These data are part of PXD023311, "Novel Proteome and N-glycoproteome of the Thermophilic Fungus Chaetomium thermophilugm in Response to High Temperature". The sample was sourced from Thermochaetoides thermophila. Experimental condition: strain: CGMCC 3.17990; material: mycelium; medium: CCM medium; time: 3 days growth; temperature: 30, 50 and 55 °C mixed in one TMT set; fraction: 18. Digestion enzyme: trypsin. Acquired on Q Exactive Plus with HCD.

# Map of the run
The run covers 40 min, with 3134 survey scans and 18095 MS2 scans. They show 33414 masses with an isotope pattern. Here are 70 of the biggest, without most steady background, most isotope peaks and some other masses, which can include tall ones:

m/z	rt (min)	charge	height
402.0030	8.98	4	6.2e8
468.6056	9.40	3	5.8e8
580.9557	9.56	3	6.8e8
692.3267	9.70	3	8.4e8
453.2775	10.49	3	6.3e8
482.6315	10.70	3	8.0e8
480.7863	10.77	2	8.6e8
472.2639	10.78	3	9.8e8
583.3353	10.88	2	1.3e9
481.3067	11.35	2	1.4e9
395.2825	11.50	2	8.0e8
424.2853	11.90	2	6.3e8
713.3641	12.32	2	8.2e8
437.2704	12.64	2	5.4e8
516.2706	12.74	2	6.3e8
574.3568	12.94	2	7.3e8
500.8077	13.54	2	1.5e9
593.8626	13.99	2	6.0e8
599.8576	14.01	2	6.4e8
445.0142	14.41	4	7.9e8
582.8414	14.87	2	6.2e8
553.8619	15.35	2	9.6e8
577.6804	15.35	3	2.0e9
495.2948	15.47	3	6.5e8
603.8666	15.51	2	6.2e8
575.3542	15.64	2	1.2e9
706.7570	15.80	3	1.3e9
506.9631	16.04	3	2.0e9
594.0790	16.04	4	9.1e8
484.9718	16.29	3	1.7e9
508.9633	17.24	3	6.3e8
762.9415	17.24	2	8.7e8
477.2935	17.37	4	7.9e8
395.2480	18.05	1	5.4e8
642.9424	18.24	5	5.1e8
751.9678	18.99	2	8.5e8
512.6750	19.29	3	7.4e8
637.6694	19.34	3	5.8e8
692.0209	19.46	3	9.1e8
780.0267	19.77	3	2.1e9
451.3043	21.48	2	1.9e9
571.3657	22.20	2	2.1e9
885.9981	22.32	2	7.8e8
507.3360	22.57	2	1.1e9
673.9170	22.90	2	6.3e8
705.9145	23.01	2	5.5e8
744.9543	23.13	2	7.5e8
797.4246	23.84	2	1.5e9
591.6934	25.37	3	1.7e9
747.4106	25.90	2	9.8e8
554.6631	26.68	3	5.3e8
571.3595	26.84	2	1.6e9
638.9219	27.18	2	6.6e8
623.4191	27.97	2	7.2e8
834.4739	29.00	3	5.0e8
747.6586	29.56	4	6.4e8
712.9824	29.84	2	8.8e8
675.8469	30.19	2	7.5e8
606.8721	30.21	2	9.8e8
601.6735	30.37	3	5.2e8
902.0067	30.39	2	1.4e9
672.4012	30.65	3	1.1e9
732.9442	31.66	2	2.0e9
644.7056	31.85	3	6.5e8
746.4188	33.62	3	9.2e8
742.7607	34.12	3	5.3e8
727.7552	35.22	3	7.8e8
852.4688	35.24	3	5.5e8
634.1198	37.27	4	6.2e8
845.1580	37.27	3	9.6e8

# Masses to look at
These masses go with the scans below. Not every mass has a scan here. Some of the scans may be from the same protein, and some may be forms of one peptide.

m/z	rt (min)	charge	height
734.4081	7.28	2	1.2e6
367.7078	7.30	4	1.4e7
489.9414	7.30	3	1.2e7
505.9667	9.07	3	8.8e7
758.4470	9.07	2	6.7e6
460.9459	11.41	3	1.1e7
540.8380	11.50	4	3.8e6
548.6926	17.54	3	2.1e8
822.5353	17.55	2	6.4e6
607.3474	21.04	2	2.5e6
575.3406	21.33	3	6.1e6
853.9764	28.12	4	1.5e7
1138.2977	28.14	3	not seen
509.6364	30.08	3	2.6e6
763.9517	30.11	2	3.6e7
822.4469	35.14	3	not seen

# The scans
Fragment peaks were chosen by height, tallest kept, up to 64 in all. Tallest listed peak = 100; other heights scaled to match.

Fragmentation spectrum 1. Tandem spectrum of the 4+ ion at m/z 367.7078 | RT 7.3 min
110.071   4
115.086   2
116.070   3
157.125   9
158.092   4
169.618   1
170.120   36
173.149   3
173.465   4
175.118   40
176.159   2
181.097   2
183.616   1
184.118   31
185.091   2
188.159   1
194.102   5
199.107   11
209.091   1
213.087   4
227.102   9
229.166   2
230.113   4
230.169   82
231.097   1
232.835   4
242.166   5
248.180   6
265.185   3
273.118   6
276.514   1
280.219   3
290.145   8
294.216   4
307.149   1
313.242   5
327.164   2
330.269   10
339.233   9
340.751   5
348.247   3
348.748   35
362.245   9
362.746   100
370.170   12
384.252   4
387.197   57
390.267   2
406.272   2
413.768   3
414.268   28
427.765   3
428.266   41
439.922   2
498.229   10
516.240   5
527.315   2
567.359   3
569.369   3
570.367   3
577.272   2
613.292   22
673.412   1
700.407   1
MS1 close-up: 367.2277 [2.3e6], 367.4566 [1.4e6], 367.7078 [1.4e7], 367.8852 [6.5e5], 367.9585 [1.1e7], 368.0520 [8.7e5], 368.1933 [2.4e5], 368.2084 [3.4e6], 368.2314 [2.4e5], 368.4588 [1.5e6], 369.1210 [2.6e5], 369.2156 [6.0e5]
Proposed peptide: [TMT6plex]-HK[TMT6plex]MPEPDR
Conf.: 0.99
Source protein: Uncharacterized protein (CTHT_0032450, G0S569, Chaetomium thermophilum)
Matched peaks:
110.071   4 <imm(H)>
115.086   2 <none>
116.070   3 <none>
157.125   9 <none>
158.092   4 <y1-NH3>
169.618   1 <none>
170.120   36 <none>
173.149   3 <none>
173.465   4 <none>
175.118   40 <y1>
176.159   2 <none>
181.097   2 <none>
183.616   1 <none>
184.118   31 <b1(2+)>
185.091   2 <internal PD-CO>
188.159   1 <none>
194.102   5 <y3(2+)>
199.107   11 <internal PE-CO>
209.091   1 <internal PE-H2O>
213.087   4 <internal PD>
227.102   9 <internal PE>
229.166   2 <none>
230.113   4 <none>
230.169   82 <whole tag>
231.097   1 <none>
232.835   4 <none>
242.166   5 <b2(3+)>
248.180   6 <none>
265.185   3 <none>
273.118   6 <y2-NH3>
276.514   1 <none>
280.219   3 <none>
290.145   8 <y2>
294.216   4 <none>
307.149   1 <y5(2+)>
313.242   5 <none>
327.164   2 <none>
330.269   10 <none>
339.233   9 <a1>
340.751   5 <none>
348.247   3 <none>
348.748   35 <none>
362.245   9 <none>
362.746   100 <b2(2+)>
370.170   12 <y3-NH3>
384.252   4 <none>
387.197   57 <y3>
390.267   2 <none>
406.272   2 <none>
413.768   3 <none>
414.268   28 <none>
427.765   3 <none>
428.266   41 <b3(2+)>
439.922   2 <none>
498.229   10 <y4-H2O>
516.240   5 <y4>
527.315   2 <none>
567.359   3 <none>
569.369   3 <none>
570.367   3 <none>
577.272   2 <none>
613.292   22 <y5>
673.412   1 <none>
700.407   1 <none>

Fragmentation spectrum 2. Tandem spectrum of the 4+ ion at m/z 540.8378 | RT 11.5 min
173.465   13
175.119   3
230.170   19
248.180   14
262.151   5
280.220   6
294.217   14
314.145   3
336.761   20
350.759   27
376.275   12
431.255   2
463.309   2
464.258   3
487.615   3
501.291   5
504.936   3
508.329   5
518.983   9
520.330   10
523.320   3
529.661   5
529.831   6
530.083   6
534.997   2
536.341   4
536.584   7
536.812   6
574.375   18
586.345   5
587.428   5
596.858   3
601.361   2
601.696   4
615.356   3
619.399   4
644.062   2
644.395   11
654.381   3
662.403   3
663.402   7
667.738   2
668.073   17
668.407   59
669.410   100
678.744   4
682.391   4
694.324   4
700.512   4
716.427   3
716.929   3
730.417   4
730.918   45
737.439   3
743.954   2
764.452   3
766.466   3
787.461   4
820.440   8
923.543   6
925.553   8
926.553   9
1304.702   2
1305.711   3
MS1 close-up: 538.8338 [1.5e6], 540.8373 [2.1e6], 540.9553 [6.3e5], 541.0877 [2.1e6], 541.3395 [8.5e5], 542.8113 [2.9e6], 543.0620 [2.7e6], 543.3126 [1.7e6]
Proposed peptide: [TMT6plex]-K[TMT6plex]IPGNTC[Carbamidomethyl]K[TMT6plex]PTK[TMT6plex]
Conf.: 0.99
Source protein: Vacuolar protein sorting/targeting protein 10 (CTHT_0009300, G0S0A2, Chaetomium thermophilum)
Matched peaks:
173.465   13 <none>
175.119   3 <none>
230.170   19 <whole tag>
248.180   14 <none>
262.151   5 <none>
280.220   6 <none>
294.217   14 <b1(2+)>
314.145   3 <none>
336.761   20 <none>
350.759   27 <b2(2+)>
376.275   12 <y1>
431.255   2 <none>
463.309   2 <none>
464.258   3 <none>
487.615   3 <y9(3+)>
501.291   5 <none>
504.936   3 <none>
508.329   5 <none>
518.983   9 <none>
520.330   10 <none>
523.320   3 <none>
529.661   5 <b8(3+)>
529.831   6 <none>
530.083   6 <none>
534.997   2 <none>
536.341   4 <precursor-H2O(4+)>
536.584   7 <precursor-NH3(4+)>
536.812   6 <none>
574.375   18 <y3>
586.345   5 <none>
587.428   5 <b1>
596.858   3 <y6(2+)>
601.361   2 <none>
601.696   4 <none>
615.356   3 <b7(2+)>
619.399   4 <none>
644.062   2 <none>
644.395   11 <none>
654.381   3 <none>
662.403   3 <none>
663.402   7 <none>
667.738   2 <none>
668.073   17 <none>
668.407   59 <none>
669.410   100 <none>
678.744   4 <none>
682.391   4 <y8(2+)>
694.324   4 <none>
700.512   4 <b2>
716.427   3 <none>
716.929   3 <none>
730.417   4 <none>
730.918   45 <y9(2+)>
737.439   3 <none>
743.954   2 <none>
764.452   3 <none>
766.466   3 <none>
787.461   4 <y10(2+)>
820.440   8 <none>
923.543   6 <none>
925.553   8 <none>
926.553   9 <none>
1304.702   2 <none>
1305.711   3 <none>

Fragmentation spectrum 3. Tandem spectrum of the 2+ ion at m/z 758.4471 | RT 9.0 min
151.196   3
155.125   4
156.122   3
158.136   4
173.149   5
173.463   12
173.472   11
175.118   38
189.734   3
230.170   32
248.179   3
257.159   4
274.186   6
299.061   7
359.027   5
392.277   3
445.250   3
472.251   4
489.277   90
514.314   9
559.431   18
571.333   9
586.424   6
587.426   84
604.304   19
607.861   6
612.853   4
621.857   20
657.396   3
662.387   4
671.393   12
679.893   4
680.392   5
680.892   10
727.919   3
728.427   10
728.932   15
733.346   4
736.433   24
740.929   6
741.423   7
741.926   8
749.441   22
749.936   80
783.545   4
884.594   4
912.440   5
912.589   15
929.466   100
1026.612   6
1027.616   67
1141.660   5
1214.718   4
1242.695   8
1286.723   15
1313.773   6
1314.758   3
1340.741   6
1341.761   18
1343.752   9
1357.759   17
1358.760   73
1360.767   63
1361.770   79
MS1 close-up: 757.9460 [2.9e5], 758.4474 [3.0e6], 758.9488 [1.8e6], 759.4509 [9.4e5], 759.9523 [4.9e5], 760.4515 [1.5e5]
Proposed peptide: [TMT6plex]-K[TMT6plex]PVEDNTVR
Conf.: 0.99
Source protein: Adenylate kinase (ADK1, G0RY15, Chaetomium thermophilum)
Matched peaks:
151.196   3 <none>
155.125   4 <none>
156.122   3 <none>
158.136   4 <none>
173.149   5 <none>
173.463   12 <none>
173.472   11 <none>
175.118   38 <y1>
189.734   3 <none>
230.170   32 <whole tag>
248.179   3 <none>
257.159   4 <y2-NH3>
274.186   6 <y2>
299.061   7 <none>
359.027   5 <none>
392.277   3 <none>
445.250   3 <none>
472.251   4 <y4-NH3>
489.277   90 <y4>
514.314   9 <b5(2+)>
559.431   18 <a1>
571.333   9 <b6(2+)>
586.424   6 <none>
587.426   84 <b1>
604.304   19 <y5>
607.861   6 <none>
612.853   4 <b7-H2O(2+)>
621.857   20 <b7(2+)>
657.396   3 <none>
662.387   4 <b8-H2O(2+)>
671.393   12 <b8(2+)>
679.893   4 <none>
680.392   5 <none>
680.892   10 <none>
727.919   3 <none>
728.427   10 <none>
728.932   15 <none>
733.346   4 <y6>
736.433   24 <none>
740.929   6 <none>
741.423   7 <none>
741.926   8 <none>
749.441   22 <precursor-H2O(2+)>
749.936   80 <precursor-NH3(2+)>
783.545   4 <b3>
884.594   4 <a4>
912.440   5 <y8-NH3>
912.589   15 <b4>
929.466   100 <y8>
1026.612   6 <none>
1027.616   67 <b5>
1141.660   5 <b6>
1214.718   4 <a7>
1242.695   8 <b7>
1286.723   15 <none>
1313.773   6 <none>
1314.758   3 <none>
1340.741   6 <none>
1341.761   18 <none>
1343.752   9 <none>
1357.759   17 <none>
1358.760   73 <none>
1360.767   63 <none>
1361.770   79 <none>

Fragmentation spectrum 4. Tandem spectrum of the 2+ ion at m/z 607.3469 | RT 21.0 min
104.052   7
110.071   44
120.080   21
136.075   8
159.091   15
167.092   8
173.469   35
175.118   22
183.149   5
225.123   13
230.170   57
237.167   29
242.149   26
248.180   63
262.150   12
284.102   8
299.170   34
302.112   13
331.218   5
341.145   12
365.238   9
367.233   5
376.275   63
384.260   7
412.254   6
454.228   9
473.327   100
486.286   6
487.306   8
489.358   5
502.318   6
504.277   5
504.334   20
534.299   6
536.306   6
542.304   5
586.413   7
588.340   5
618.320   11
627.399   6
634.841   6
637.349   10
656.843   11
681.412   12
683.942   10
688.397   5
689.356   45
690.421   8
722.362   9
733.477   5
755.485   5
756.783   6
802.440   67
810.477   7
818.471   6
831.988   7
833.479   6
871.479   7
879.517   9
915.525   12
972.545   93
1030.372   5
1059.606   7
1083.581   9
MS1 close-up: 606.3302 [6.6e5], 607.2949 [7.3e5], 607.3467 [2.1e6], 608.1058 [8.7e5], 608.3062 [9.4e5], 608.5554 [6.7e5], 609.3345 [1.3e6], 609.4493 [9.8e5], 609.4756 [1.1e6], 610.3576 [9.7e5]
Proposed peptide: LQGIIANIESR
Conf.: 0.99
Source protein: Adenylate kinase (ADK1, G0RY15, Chaetomium thermophilum)
Matched peaks:
104.052   7 <none>
110.071   44 <none>
120.080   21 <none>
136.075   8 <none>
159.091   15 <none>
167.092   8 <none>
173.469   35 <none>
175.118   22 <y1>
183.149   5 <none>
225.123   13 <b2-NH3>
230.170   57 <none>
237.167   29 <none>
242.149   26 <b2>
248.180   63 <none>
262.150   12 <y2>
284.102   8 <none>
299.170   34 <b3>
302.112   13 <none>
331.218   5 <none>
341.145   12 <none>
365.238   9 <none>
367.233   5 <none>
376.275   63 <none>
384.260   7 <a4>
412.254   6 <b4>
454.228   9 <none>
473.327   100 <none>
486.286   6 <none>
487.306   8 <none>
489.358   5 <none>
502.318   6 <none>
504.277   5 <y4>
504.334   20 <none>
534.299   6 <none>
536.306   6 <none>
542.304   5 <none>
586.413   7 <none>
588.340   5 <none>
618.320   11 <y5>
627.399   6 <none>
634.841   6 <none>
637.349   10 <none>
656.843   11 <none>
681.412   12 <none>
683.942   10 <none>
688.397   5 <none>
689.356   45 <y6>
690.421   8 <none>
722.362   9 <none>
733.477   5 <none>
755.485   5 <none>
756.783   6 <none>
802.440   67 <y7>
810.477   7 <none>
818.471   6 <none>
831.988   7 <none>
833.479   6 <none>
871.479   7 <none>
879.517   9 <none>
915.525   12 <y8>
972.545   93 <y9>
1030.372   5 <none>
1059.606   7 <none>
1083.581   9 <y10-NH3>

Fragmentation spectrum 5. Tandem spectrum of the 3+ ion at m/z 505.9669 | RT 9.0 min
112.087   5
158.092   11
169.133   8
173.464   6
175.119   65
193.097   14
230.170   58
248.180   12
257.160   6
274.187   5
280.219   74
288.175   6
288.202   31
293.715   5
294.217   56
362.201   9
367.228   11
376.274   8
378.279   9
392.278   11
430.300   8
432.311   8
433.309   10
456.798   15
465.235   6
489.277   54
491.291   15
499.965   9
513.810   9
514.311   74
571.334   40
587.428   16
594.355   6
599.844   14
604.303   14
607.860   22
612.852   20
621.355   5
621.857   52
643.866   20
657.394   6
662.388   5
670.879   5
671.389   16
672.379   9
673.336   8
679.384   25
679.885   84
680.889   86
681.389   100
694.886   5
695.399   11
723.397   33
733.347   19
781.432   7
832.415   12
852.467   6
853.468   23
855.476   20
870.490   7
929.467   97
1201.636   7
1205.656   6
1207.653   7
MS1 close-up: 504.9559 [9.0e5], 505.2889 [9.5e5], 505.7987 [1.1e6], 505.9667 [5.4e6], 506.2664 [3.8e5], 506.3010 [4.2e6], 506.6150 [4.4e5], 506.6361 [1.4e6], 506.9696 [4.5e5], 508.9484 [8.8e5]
The same neutral mass as scan 3, in a different charge state and at about the same time. Recurring here: scan 3's b7(2+), b8(2+), y1, y2, y4, y5, y6 and y8.
Proposed peptide: [TMT6plex]-K[TMT6plex]PVEDNTVR
Conf.: 0.99
Source protein: Adenylate kinase (ADK1, G0RY15, Chaetomium thermophilum)
Matched peaks:
112.087   5 <imm(R-NH3)>
158.092   11 <y1-NH3>
169.133   8 <none>
173.464   6 <none>
175.119   65 <y1>
193.097   14 <none>
230.170   58 <whole tag>
248.180   12 <none>
257.160   6 <y2-NH3>
274.187   5 <y2>
280.219   74 <none>
288.175   6 <none>
288.202   31 <none>
293.715   5 <none>
294.217   56 <b1(2+)>
362.201   9 <none>
367.228   11 <none>
376.274   8 <none>
378.279   9 <none>
392.278   11 <b3(2+)>
430.300   8 <none>
432.311   8 <none>
433.309   10 <none>
456.798   15 <b4(2+)>
465.235   6 <y8(2+)>
489.277   54 <y4>
491.291   15 <none>
499.965   9 <precursor-H2O(3+)>
513.810   9 <none>
514.311   74 <b5(2+)>
571.334   40 <b6(2+)>
587.428   16 <b1>
594.355   6 <none>
599.844   14 <none>
604.303   14 <y5>
607.860   22 <none>
612.852   20 <b7-H2O(2+)>
621.355   5 <none>
621.857   52 <b7(2+)>
643.866   20 <none>
657.394   6 <none>
662.388   5 <b8-H2O(2+)>
670.879   5 <none>
671.389   16 <b8(2+)>
672.379   9 <none>
673.336   8 <none>
679.384   25 <none>
679.885   84 <none>
680.889   86 <none>
681.389   100 <none>
694.886   5 <none>
695.399   11 <none>
723.397   33 <none>
733.347   19 <y6>
781.432   7 <none>
832.415   12 <y7>
852.467   6 <none>
853.468   23 <none>
855.476   20 <none>
870.490   7 <none>
929.467   97 <y8>
1201.636   7 <none>
1205.656   6 <none>
1207.653   7 <none>

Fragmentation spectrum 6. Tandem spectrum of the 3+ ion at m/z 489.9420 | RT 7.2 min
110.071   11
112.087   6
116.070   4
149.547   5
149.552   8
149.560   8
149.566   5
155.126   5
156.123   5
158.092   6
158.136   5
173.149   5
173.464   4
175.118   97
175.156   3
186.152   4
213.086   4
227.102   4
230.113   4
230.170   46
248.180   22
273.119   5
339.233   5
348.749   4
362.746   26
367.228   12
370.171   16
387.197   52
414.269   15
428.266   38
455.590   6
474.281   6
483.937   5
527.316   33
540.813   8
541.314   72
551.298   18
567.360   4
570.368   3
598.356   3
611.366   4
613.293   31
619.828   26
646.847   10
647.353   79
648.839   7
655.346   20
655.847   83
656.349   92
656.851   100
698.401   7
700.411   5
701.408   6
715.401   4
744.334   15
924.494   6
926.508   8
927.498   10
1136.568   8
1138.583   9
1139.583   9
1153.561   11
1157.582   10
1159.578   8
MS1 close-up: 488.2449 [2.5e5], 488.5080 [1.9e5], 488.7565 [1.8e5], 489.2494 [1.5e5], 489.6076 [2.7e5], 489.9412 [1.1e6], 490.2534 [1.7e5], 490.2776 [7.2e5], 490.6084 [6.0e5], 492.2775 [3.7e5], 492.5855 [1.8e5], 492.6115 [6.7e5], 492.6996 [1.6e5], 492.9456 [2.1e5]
The same neutral mass as scan 1, at another charge and at about the same time. The peaks in common include that scan's b2(2+), b3(2+), y1, y3 and y5.
Proposed peptide: [TMT6plex]-HK[TMT6plex]MPEPDR
Conf.: 0.99
Source protein: Uncharacterized protein (CTHT_0032450, G0S569, Chaetomium thermophilum)
Matched peaks:
110.071   11 <imm(H)>
112.087   6 <imm(R-NH3)>
116.070   4 <none>
149.547   5 <none>
149.552   8 <none>
149.560   8 <none>
149.566   5 <none>
155.126   5 <none>
156.123   5 <none>
158.092   6 <y1-NH3>
158.136   5 <none>
173.149   5 <none>
173.464   4 <none>
175.118   97 <y1>
175.156   3 <none>
186.152   4 <none>
213.086   4 <internal PD>
227.102   4 <internal PE>
230.113   4 <none>
230.170   46 <whole tag>
248.180   22 <none>
273.119   5 <y2-NH3>
339.233   5 <a1>
348.749   4 <none>
362.746   26 <b2(2+)>
367.228   12 <b1>
370.171   16 <y3-NH3>
387.197   52 <y3>
414.269   15 <none>
428.266   38 <b3(2+)>
455.590   6 <none>
474.281   6 <none>
483.937   5 <precursor-H2O(3+)>
527.316   33 <none>
540.813   8 <none>
541.314   72 <b5(2+)>
551.298   18 <y7(2+)>
567.360   4 <none>
570.368   3 <none>
598.356   3 <none>
611.366   4 <none>
613.293   31 <y5>
619.828   26 <none>
646.847   10 <none>
647.353   79 <b7(2+)>
648.839   7 <none>
655.346   20 <none>
655.847   83 <none>
656.349   92 <none>
656.851   100 <none>
698.401   7 <none>
700.411   5 <none>
701.408   6 <none>
715.401   4 <internal K[TMT6plex]MPE>
744.334   15 <y6>
924.494   6 <none>
926.508   8 <none>
927.498   10 <none>
1136.568   8 <none>
1138.583   9 <none>
1139.583   9 <none>
1153.561   11 <none>
1157.582   10 <none>
1159.578   8 <none>

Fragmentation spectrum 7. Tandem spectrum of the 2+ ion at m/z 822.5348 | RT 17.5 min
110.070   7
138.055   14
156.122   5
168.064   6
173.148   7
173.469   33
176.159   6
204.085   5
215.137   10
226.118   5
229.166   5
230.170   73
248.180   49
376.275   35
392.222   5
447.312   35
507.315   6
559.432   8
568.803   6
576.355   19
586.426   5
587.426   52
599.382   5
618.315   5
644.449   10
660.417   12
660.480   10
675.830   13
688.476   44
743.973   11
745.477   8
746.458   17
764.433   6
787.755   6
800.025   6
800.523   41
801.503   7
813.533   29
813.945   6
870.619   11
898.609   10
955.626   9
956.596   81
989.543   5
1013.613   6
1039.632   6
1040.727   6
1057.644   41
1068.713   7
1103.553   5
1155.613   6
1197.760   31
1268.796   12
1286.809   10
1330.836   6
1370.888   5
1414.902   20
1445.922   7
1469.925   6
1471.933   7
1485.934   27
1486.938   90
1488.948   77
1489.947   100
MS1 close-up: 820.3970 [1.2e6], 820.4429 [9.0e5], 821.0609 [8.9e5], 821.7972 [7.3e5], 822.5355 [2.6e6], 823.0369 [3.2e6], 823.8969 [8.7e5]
Proposed peptide: [TMT6plex]-K[TMT6plex]TPLGLEAK[TMT6plex]
Conf.: 0.99
Source protein: Adenylate kinase (ADK1, G0RY15, Chaetomium thermophilum)
Matched peaks:
110.070   7 <none>
138.055   14 <none>
156.122   5 <none>
168.064   6 <none>
173.148   7 <none>
173.469   33 <none>
176.159   6 <none>
204.085   5 <none>
215.137   10 <none>
226.118   5 <none>
229.166   5 <none>
230.170   73 <whole tag>
248.180   49 <none>
376.275   35 <y1>
392.222   5 <none>
447.312   35 <y2>
507.315   6 <none>
559.432   8 <a1>
568.803   6 <none>
576.355   19 <y3>
586.426   5 <none>
587.426   52 <b1>
599.382   5 <b7(2+)>
618.315   5 <none>
644.449   10 <none>
660.417   12 <none>
660.480   10 <a2>
675.830   13 <none>
688.476   44 <b2>
743.973   11 <none>
745.477   8 <none>
746.458   17 <y5>
764.433   6 <none>
787.755   6 <none>
800.025   6 <none>
800.523   41 <none>
801.503   7 <none>
813.533   29 <precursor-H2O(2+)>
813.945   6 <none>
870.619   11 <a4>
898.609   10 <b4>
955.626   9 <b5>
956.596   81 <y7>
989.543   5 <none>
1013.613   6 <none>
1039.632   6 <y8-H2O>
1040.727   6 <a6>
1057.644   41 <y8>
1068.713   7 <b6>
1103.553   5 <none>
1155.613   6 <none>
1197.760   31 <b7>
1268.796   12 <b8>
1286.809   10 <none>
1330.836   6 <none>
1370.888   5 <none>
1414.902   20 <none>
1445.922   7 <none>
1469.925   6 <none>
1471.933   7 <none>
1485.934   27 <none>
1486.938   90 <none>
1488.948   77 <none>
1489.947   100 <none>

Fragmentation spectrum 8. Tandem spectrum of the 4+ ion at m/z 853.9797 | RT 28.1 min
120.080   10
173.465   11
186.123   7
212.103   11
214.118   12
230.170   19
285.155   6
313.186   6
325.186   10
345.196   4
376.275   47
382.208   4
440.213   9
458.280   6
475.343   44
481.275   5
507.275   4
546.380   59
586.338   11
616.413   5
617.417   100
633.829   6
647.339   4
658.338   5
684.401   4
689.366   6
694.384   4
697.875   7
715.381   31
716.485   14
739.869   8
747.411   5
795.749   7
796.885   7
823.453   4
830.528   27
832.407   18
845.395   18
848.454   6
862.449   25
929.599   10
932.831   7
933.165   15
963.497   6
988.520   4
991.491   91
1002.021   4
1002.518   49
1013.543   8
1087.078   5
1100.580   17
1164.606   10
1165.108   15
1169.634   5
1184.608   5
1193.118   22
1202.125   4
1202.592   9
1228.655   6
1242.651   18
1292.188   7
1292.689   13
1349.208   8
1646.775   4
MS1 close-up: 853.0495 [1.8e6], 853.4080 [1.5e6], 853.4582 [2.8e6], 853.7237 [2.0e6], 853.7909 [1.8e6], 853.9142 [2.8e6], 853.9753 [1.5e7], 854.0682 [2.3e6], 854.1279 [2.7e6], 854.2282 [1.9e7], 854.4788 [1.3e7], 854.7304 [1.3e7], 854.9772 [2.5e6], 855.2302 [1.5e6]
Proposed peptide: [TMT6plex]-DIQEFEPNLDTDK[TMT6plex]PVQGVVNVAAVK[TMT6plex]
Conf.: 0.99
Source protein: Vacuolar protein sorting/targeting protein 10 (CTHT_0009300, G0S0A2, Chaetomium thermophilum)
Matched peaks:
120.080   10 <imm(F)>
173.465   11 <none>
186.123   7 <internal VN-CO>
212.103   11 <internal PN>
214.118   12 <internal VN>
230.170   19 <whole tag>
285.155   6 <internal VQG>
313.186   6 <internal VVN>
325.186   10 <internal PNL>
345.196   4 <b1>
376.275   47 <y1>
382.208   4 <internal PVQG>
440.213   9 <internal PNLD>
458.280   6 <b2>
475.343   44 <y2>
481.275   5 <internal PVQGV>
507.275   4 <none>
546.380   59 <y3>
586.338   11 <b3>
616.413   5 <none>
617.417   100 <y4>
633.829   6 <none>
647.339   4 <none>
658.338   5 <none>
684.401   4 <none>
689.366   6 <internal DTDK[TMT6plex]>
694.384   4 <none>
697.875   7 <none>
715.381   31 <b4>
716.485   14 <y5>
739.869   8 <none>
747.411   5 <none>
795.749   7 <none>
796.885   7 <none>
823.453   4 <none>
830.528   27 <y6>
832.407   18 <none>
845.395   18 <none>
848.454   6 <none>
862.449   25 <b5>
929.599   10 <y7>
932.831   7 <none>
933.165   15 <none>
963.497   6 <a6>
988.520   4 <none>
991.491   91 <b6>
1002.021   4 <none>
1002.518   49 <b13(2+)>
1013.543   8 <none>
1087.078   5 <none>
1100.580   17 <b15(2+)>
1164.606   10 <b16(2+)>
1165.108   15 <b16(2+) 13C>
1169.634   5 <none>
1184.608   5 <b17-NH3(2+)>
1193.118   22 <b17(2+)>
1202.125   4 <none>
1202.592   9 <b8>
1228.655   6 <none>
1242.651   18 <b18(2+)>
1292.188   7 <b19(2+)>
1292.689   13 <b19(2+) 13C>
1349.208   8 <b20(2+)>
1646.775   4 <b12>

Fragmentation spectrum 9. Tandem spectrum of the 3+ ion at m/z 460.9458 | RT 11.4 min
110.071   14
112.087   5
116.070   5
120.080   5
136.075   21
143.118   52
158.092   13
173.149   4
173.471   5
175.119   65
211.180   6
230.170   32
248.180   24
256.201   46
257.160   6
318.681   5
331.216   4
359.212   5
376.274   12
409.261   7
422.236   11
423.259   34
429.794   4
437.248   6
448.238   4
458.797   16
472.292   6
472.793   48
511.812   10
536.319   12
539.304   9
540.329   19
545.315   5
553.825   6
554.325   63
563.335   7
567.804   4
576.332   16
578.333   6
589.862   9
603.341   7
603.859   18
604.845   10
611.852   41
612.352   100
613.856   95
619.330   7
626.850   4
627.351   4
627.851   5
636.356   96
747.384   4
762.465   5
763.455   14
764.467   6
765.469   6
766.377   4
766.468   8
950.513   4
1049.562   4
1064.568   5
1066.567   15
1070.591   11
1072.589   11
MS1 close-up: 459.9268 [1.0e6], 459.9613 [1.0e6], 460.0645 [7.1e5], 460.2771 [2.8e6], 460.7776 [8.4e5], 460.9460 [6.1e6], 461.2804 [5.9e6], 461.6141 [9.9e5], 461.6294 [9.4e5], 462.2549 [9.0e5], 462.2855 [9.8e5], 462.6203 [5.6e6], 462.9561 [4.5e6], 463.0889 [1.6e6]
Proposed peptide: [TMT6plex]-EK[TMT6plex]EVYVR
Conf.: 0.95
Source protein: Uncharacterized protein (CTHT_0017440, G0S2J4, Chaetomium thermophilum)
Matched peaks:
110.071   14 <none>
112.087   5 <imm(R-NH3)>
116.070   5 <none>
120.080   5 <none>
136.075   21 <imm(Y)>
143.118   52 <none>
158.092   13 <y1-NH3>
173.149   4 <none>
173.471   5 <none>
175.119   65 <y1>
211.180   6 <none>
230.170   32 <whole tag>
248.180   24 <none>
256.201   46 <none>
257.160   6 <y2-NH3>
318.681   5 <none>
331.216   4 <a1>
359.212   5 <b1>
376.274   12 <none>
409.261   7 <none>
422.236   11 <none>
423.259   34 <b3(2+)>
429.794   4 <none>
437.248   6 <y3>
448.238   4 <none>
458.797   16 <none>
472.292   6 <none>
472.793   48 <b4(2+)>
511.812   10 <y6(2+)>
536.319   12 <y4>
539.304   9 <none>
540.329   19 <none>
545.315   5 <b5-H2O(2+)>
553.825   6 <none>
554.325   63 <b5(2+)>
563.335   7 <none>
567.804   4 <none>
576.332   16 <none>
578.333   6 <none>
589.862   9 <none>
603.341   7 <none>
603.859   18 <b6(2+)>
604.845   10 <none>
611.852   41 <none>
612.352   100 <none>
613.856   95 <none>
619.330   7 <none>
626.850   4 <none>
627.351   4 <none>
627.851   5 <none>
636.356   96 <none>
747.384   4 <none>
762.465   5 <none>
763.455   14 <none>
764.467   6 <none>
765.469   6 <none>
766.377   4 <none>
766.468   8 <none>
950.513   4 <none>
1049.562   4 <none>
1064.568   5 <none>
1066.567   15 <none>
1070.591   11 <none>
1072.589   11 <none>

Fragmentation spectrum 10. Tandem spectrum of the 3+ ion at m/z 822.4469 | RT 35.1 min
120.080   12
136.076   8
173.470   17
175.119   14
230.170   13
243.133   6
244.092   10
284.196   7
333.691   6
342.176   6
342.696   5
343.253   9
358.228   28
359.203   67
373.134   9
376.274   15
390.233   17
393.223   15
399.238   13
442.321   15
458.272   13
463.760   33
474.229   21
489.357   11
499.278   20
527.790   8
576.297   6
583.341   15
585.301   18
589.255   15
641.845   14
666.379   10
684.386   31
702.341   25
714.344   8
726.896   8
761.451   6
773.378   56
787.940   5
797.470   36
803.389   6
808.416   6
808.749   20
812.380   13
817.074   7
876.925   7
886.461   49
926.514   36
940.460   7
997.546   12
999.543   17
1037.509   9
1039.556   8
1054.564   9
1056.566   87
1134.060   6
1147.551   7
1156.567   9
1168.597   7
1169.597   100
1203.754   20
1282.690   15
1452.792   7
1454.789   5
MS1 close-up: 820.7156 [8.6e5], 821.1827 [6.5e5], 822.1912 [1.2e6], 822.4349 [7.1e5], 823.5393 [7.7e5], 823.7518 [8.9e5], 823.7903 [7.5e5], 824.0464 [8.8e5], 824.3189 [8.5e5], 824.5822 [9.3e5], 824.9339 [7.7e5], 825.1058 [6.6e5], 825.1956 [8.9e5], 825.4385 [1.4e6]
Proposed peptide: none found

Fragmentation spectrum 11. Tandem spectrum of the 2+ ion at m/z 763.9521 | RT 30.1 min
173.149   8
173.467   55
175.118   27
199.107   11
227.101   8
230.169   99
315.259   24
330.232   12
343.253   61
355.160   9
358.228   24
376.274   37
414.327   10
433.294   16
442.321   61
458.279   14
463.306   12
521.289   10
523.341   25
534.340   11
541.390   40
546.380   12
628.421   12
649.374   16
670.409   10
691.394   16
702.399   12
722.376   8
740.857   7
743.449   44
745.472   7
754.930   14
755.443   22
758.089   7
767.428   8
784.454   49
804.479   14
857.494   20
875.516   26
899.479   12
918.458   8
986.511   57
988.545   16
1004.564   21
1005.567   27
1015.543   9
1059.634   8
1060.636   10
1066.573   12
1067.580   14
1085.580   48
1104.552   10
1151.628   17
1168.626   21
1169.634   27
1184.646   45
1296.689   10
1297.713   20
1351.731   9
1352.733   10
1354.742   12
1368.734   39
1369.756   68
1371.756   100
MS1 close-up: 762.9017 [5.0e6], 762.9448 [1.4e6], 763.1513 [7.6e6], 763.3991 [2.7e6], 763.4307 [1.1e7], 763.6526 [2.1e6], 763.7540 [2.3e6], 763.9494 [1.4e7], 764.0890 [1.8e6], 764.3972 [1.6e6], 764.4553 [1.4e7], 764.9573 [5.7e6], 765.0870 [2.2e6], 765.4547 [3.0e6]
Proposed peptide: [TMT6plex]-LVVSDNFFK[TMT6plex]
Conf.: 0.99
Source protein: Vacuolar protein sorting/targeting protein 10 (CTHT_0009300, G0S0A2, Chaetomium thermophilum)
Matched peaks:
173.149   8 <none>
173.467   55 <none>
175.118   27 <none>
199.107   11 <none>
227.101   8 <none>
230.169   99 <whole tag>
315.259   24 <a1>
330.232   12 <none>
343.253   61 <b1>
355.160   9 <none>
358.228   24 <none>
376.274   37 <y1>
414.327   10 <a2>
433.294   16 <none>
442.321   61 <b2>
458.279   14 <none>
463.306   12 <none>
521.289   10 <none>
523.341   25 <y2>
534.340   11 <none>
541.390   40 <b3>
546.380   12 <none>
628.421   12 <b4>
649.374   16 <none>
670.409   10 <y3>
691.394   16 <none>
702.399   12 <none>
722.376   8 <none>
740.857   7 <none>
743.449   44 <b5>
745.472   7 <none>
754.930   14 <none>
755.443   22 <precursor-NH3(2+)>
758.089   7 <none>
767.428   8 <y4-NH3>
784.454   49 <y4>
804.479   14 <none>
857.494   20 <b6>
875.516   26 <none>
899.479   12 <y5>
918.458   8 <none>
986.511   57 <y6>
988.545   16 <none>
1004.564   21 <b7>
1005.567   27 <none>
1015.543   9 <none>
1059.634   8 <none>
1060.636   10 <none>
1066.573   12 <none>
1067.580   14 <none>
1085.580   48 <y7>
1104.552   10 <none>
1151.628   17 <b8>
1168.626   21 <none>
1169.634   27 <none>
1184.646   45 <y8>
1296.689   10 <none>
1297.713   20 <none>
1351.731   9 <none>
1352.733   10 <none>
1354.742   12 <none>
1368.734   39 <none>
1369.756   68 <none>
1371.756   100 <none>
Probable co-eluting peptide: [TMT6plex]-QYGLLALAYER, charge 2, m/z 763.43; its peaks: y1 175.12, b2 521.29, b4 691.39, y6 722.38, b5 804.48, b6 875.52, y9 1005.57, b8 1059.63, y10 1168.63

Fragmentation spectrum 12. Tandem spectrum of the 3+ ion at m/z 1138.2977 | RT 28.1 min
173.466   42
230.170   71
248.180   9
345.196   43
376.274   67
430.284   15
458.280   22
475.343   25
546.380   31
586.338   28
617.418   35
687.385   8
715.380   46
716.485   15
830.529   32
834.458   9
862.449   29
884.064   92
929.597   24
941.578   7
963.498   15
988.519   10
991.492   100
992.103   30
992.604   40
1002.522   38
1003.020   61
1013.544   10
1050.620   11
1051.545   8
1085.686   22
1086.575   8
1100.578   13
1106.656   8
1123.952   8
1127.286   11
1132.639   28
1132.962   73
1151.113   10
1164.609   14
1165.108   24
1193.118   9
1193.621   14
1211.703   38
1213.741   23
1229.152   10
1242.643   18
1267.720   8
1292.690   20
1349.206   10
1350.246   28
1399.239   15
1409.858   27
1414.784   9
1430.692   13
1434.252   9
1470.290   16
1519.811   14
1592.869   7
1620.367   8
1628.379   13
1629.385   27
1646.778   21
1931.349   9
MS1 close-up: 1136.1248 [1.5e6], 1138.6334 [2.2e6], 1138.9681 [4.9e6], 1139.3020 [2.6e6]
Same neutral mass as scan 8, in a different charge state and at about the same time. Recurring here: that scan's b20(2+), y1, y2, y3, y4, y5, y6 and y7.
Proposed peptide: [TMT6plex]-DIQEFEPNLDTDK[TMT6plex]PVQGVVNVAAVK[TMT6plex]
Conf.: 0.99
Source protein: Vacuolar protein sorting/targeting protein 10 (CTHT_0009300, G0S0A2, Chaetomium thermophilum)
Matched peaks:
173.466   42 <none>
230.170   71 <whole tag>
248.180   9 <none>
345.196   43 <b1>
376.274   67 <y1>
430.284   15 <a2>
458.280   22 <b2>
475.343   25 <y2>
546.380   31 <y3>
586.338   28 <b3>
617.418   35 <y4>
687.385   8 <a4>
715.380   46 <b4>
716.485   15 <y5>
830.529   32 <y6>
834.458   9 <a5>
862.449   29 <b5>
884.064   92 <y13(2+)>
929.597   24 <y7>
941.578   7 <y14(2+)>
963.498   15 <a6>
988.519   10 <none>
991.492   100 <b6>
992.103   30 <y15(2+)>
992.604   40 <y15(2+) 13C>
1002.522   38 <b13(2+)>
1003.020   61 <b13(2+) 13C>
1013.544   10 <none>
1050.620   11 <none>
1051.545   8 <none>
1085.686   22 <y9>
1086.575   8 <none>
1100.578   13 <b15(2+)>
1106.656   8 <none>
1123.952   8 <none>
1127.286   11 <none>
1132.639   28 <none>
1132.962   73 <none>
1151.113   10 <none>
1164.609   14 <b16(2+)>
1165.108   24 <b16(2+) 13C>
1193.118   9 <b17(2+)>
1193.621   14 <b17(2+) 13C>
1211.703   38 <y19(2+)>
1213.741   23 <y10>
1229.152   10 <none>
1242.643   18 <b18(2+)>
1267.720   8 <y20-NH3(2+)>
1292.690   20 <none>
1349.206   10 <b20(2+)>
1350.246   28 <none>
1399.239   15 <none>
1409.858   27 <y12>
1414.784   9 <none>
1430.692   13 <b10>
1434.252   9 <b22(2+)>
1470.290   16 <none>
1519.811   14 <none>
1592.869   7 <none>
1620.367   8 <none>
1628.379   13 <none>
1629.385   27 <none>
1646.778   21 <b12>
1931.349   9 <none>

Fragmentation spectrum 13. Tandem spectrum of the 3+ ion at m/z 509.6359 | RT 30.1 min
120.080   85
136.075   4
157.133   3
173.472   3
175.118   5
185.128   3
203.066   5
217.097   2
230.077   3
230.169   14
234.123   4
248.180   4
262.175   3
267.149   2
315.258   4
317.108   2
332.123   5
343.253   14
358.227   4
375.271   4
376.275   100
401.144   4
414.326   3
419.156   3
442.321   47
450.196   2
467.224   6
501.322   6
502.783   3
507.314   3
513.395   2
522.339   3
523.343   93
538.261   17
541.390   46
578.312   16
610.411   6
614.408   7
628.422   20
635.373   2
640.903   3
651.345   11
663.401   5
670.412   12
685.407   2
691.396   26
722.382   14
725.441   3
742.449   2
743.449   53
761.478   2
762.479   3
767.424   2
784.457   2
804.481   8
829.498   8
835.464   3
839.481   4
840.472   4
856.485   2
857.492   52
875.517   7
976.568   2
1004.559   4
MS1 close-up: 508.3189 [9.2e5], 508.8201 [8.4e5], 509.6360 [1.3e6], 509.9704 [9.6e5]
Same neutral mass as scan 11, at another charge and at about the same time. Recurring here: scan 11's b4, b5, b6, b7, y1, y2, y3 and y4.
Proposed peptide: [TMT6plex]-LVVSDNFFK[TMT6plex]
Conf.: 0.99
Source protein: Vacuolar protein sorting/targeting protein 10 (CTHT_0009300, G0S0A2, Chaetomium thermophilum)
Matched peaks:
120.080   85 <imm(F)>
136.075   4 <none>
157.133   3 <none>
173.472   3 <none>
175.118   5 <none>
185.128   3 <none>
203.066   5 <internal SD>
217.097   2 <none>
230.077   3 <internal DN>
230.169   14 <whole tag>
234.123   4 <none>
248.180   4 <none>
262.175   3 <y2(2+)>
267.149   2 <none>
315.258   4 <a1>
317.108   2 <internal SDN>
332.123   5 <none>
343.253   14 <b1>
358.227   4 <none>
375.271   4 <none>
376.275   100 <y1>
401.144   4 <none>
414.326   3 <a2>
419.156   3 <none>
442.321   47 <b2>
450.196   2 <none>
467.224   6 <none>
501.322   6 <none>
502.783   3 <none>
507.314   3 <none>
513.395   2 <a3>
522.339   3 <none>
523.343   93 <y2>
538.261   17 <none>
541.390   46 <b3>
578.312   16 <none>
610.411   6 <b4-H2O>
614.408   7 <none>
628.422   20 <b4>
635.373   2 <none>
640.903   3 <none>
651.345   11 <none>
663.401   5 <none>
670.412   12 <y3>
685.407   2 <none>
691.396   26 <none>
722.382   14 <none>
725.441   3 <b5-H2O>
742.449   2 <none>
743.449   53 <b5>
761.478   2 <none>
762.479   3 <none>
767.424   2 <y4-NH3>
784.457   2 <y4>
804.481   8 <none>
829.498   8 <a6>
835.464   3 <none>
839.481   4 <b6-H2O>
840.472   4 <b6-NH3>
856.485   2 <none>
857.492   52 <b6>
875.517   7 <none>
976.568   2 <a7>
1004.559   4 <b7>
Probable co-eluting peptide: [TMT6plex]-QYGLLALAYER, charge 3, m/z 509.29; its peaks: y1 175.12, y3 467.22, y4 538.26, b3 578.31, y5 651.35, b4 691.40, y6 722.38, b5 804.48, y7 835.46, b6 875.52

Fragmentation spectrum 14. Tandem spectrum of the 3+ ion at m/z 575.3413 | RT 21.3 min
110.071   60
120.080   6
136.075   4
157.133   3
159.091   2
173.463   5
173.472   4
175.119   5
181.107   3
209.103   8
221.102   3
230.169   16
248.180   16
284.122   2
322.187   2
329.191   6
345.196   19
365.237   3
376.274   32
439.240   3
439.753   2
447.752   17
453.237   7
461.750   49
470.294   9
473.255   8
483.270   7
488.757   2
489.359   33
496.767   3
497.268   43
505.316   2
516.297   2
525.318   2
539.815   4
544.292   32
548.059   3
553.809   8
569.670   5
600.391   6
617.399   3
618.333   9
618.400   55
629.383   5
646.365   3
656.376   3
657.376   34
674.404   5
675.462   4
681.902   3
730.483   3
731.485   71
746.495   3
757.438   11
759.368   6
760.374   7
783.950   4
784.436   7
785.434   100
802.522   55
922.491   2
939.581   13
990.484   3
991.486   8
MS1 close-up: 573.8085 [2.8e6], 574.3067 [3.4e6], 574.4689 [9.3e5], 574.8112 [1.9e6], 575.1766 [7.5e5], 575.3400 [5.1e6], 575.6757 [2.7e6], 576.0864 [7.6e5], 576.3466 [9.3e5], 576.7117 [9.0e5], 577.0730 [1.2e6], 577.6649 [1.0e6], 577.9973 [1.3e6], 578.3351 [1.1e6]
Proposed peptide: [TMT6plex]-N[Deamidated]QALQHAIELK[TMT6plex]
Conf.: 0.99
Source protein: Adenylate kinase (ADK1, G0RY15, Chaetomium thermophilum)
Matched peaks:
110.071   60 <imm(H)>
120.080   6 <none>
136.075   4 <none>
157.133   3 <none>
159.091   2 <none>
173.463   5 <none>
173.472   4 <none>
175.119   5 <none>
181.107   3 <internal HA-CO>
209.103   8 <internal HA>
221.102   3 <none>
230.169   16 <whole tag>
248.180   16 <none>
284.122   2 <none>
322.187   2 <internal HAI>
329.191   6 <none>
345.196   19 <b1>
365.237   3 <none>
376.274   32 <y1>
439.240   3 <none>
439.753   2 <none>
447.752   17 <none>
453.237   7 <b6-NH3(2+)>
461.750   49 <b6(2+)>
470.294   9 <y6(2+)>
473.255   8 <b2>
483.270   7 <none>
488.757   2 <b7-NH3(2+)>
489.359   33 <y2>
496.767   3 <none>
497.268   43 <b7(2+)>
505.316   2 <none>
516.297   2 <a3>
525.318   2 <y7-H2O(2+)>
539.815   4 <none>
544.292   32 <b3>
548.059   3 <none>
553.809   8 <b8(2+)>
569.670   5 <precursor-NH3(3+)>
600.391   6 <y3-H2O>
617.399   3 <none>
618.333   9 <b9(2+)>
618.400   55 <y3>
629.383   5 <a4>
646.365   3 <none>
656.376   3 <none>
657.376   34 <b4>
674.404   5 <none>
675.462   4 <none>
681.902   3 <y10-NH3(2+)>
730.483   3 <none>
731.485   71 <y4>
746.495   3 <none>
757.438   11 <a5>
759.368   6 <none>
760.374   7 <none>
783.950   4 <none>
784.436   7 <none>
785.434   100 <b5>
802.522   55 <y5>
922.491   2 <b6>
939.581   13 <y6>
990.484   3 <none>
991.486   8 <none>

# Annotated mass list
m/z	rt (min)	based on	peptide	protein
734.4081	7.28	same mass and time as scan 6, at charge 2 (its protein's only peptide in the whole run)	[TMT6plex]-HK[TMT6plex]MPEPDR	Uncharacterized protein (G0S569) (rests on one peptide)
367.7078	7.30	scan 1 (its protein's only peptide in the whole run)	[TMT6plex]-HK[TMT6plex]MPEPDR	Uncharacterized protein (G0S569) (rests on one peptide)
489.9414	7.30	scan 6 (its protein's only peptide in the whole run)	[TMT6plex]-HK[TMT6plex]MPEPDR	Uncharacterized protein (G0S569) (rests on one peptide)
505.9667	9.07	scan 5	[TMT6plex]-K[TMT6plex]PVEDNTVR	ADK1
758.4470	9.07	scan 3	[TMT6plex]-K[TMT6plex]PVEDNTVR	ADK1
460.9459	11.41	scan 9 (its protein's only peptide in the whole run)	[TMT6plex]-EK[TMT6plex]EVYVR	Uncharacterized protein (G0S2J4) (rests on one peptide)
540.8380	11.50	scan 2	[TMT6plex]-K[TMT6plex]IPGNTC[Carbamidomethyl]K[TMT6plex]PTK[TMT6plex]	Vacuolar protein sorting/targeting protein 10 (G0S0A2)
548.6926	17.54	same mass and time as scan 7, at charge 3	[TMT6plex]-K[TMT6plex]TPLGLEAK[TMT6plex]	ADK1
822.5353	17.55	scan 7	[TMT6plex]-K[TMT6plex]TPLGLEAK[TMT6plex]	ADK1
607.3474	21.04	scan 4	LQGIIANIESR	ADK1
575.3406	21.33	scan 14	[TMT6plex]-N[Deamidated]QALQHAIELK[TMT6plex]	ADK1
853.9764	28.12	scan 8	[TMT6plex]-DIQEFEPNLDTDK[TMT6plex]PVQGVVNVAAVK[TMT6plex]	Vacuolar protein sorting/targeting protein 10 (G0S0A2)
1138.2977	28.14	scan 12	[TMT6plex]-DIQEFEPNLDTDK[TMT6plex]PVQGVVNVAAVK[TMT6plex]	Vacuolar protein sorting/targeting protein 10 (G0S0A2)
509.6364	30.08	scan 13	[TMT6plex]-LVVSDNFFK[TMT6plex]	Vacuolar protein sorting/targeting protein 10 (G0S0A2)
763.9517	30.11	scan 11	[TMT6plex]-LVVSDNFFK[TMT6plex]	Vacuolar protein sorting/targeting protein 10 (G0S0A2)
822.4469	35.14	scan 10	unlabelled	-

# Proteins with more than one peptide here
- Scans 2, 8, 11, 12 and 13: 3 peptides of Vacuolar protein sorting/targeting protein 10 (CTHT_0009300, G0S0A2, Chaetomium thermophilum). These scans cover residues 217-225, 232-256 and 661-671 of its 1528 residues.
- Scans 3, 4, 5, 7 and 14: 4 peptides of Adenylate kinase (ADK1, G0RY15, Chaetomium thermophilum). These scans cover residues 11-21, 37-45, 85-93 and 148-158 of its 274 residues.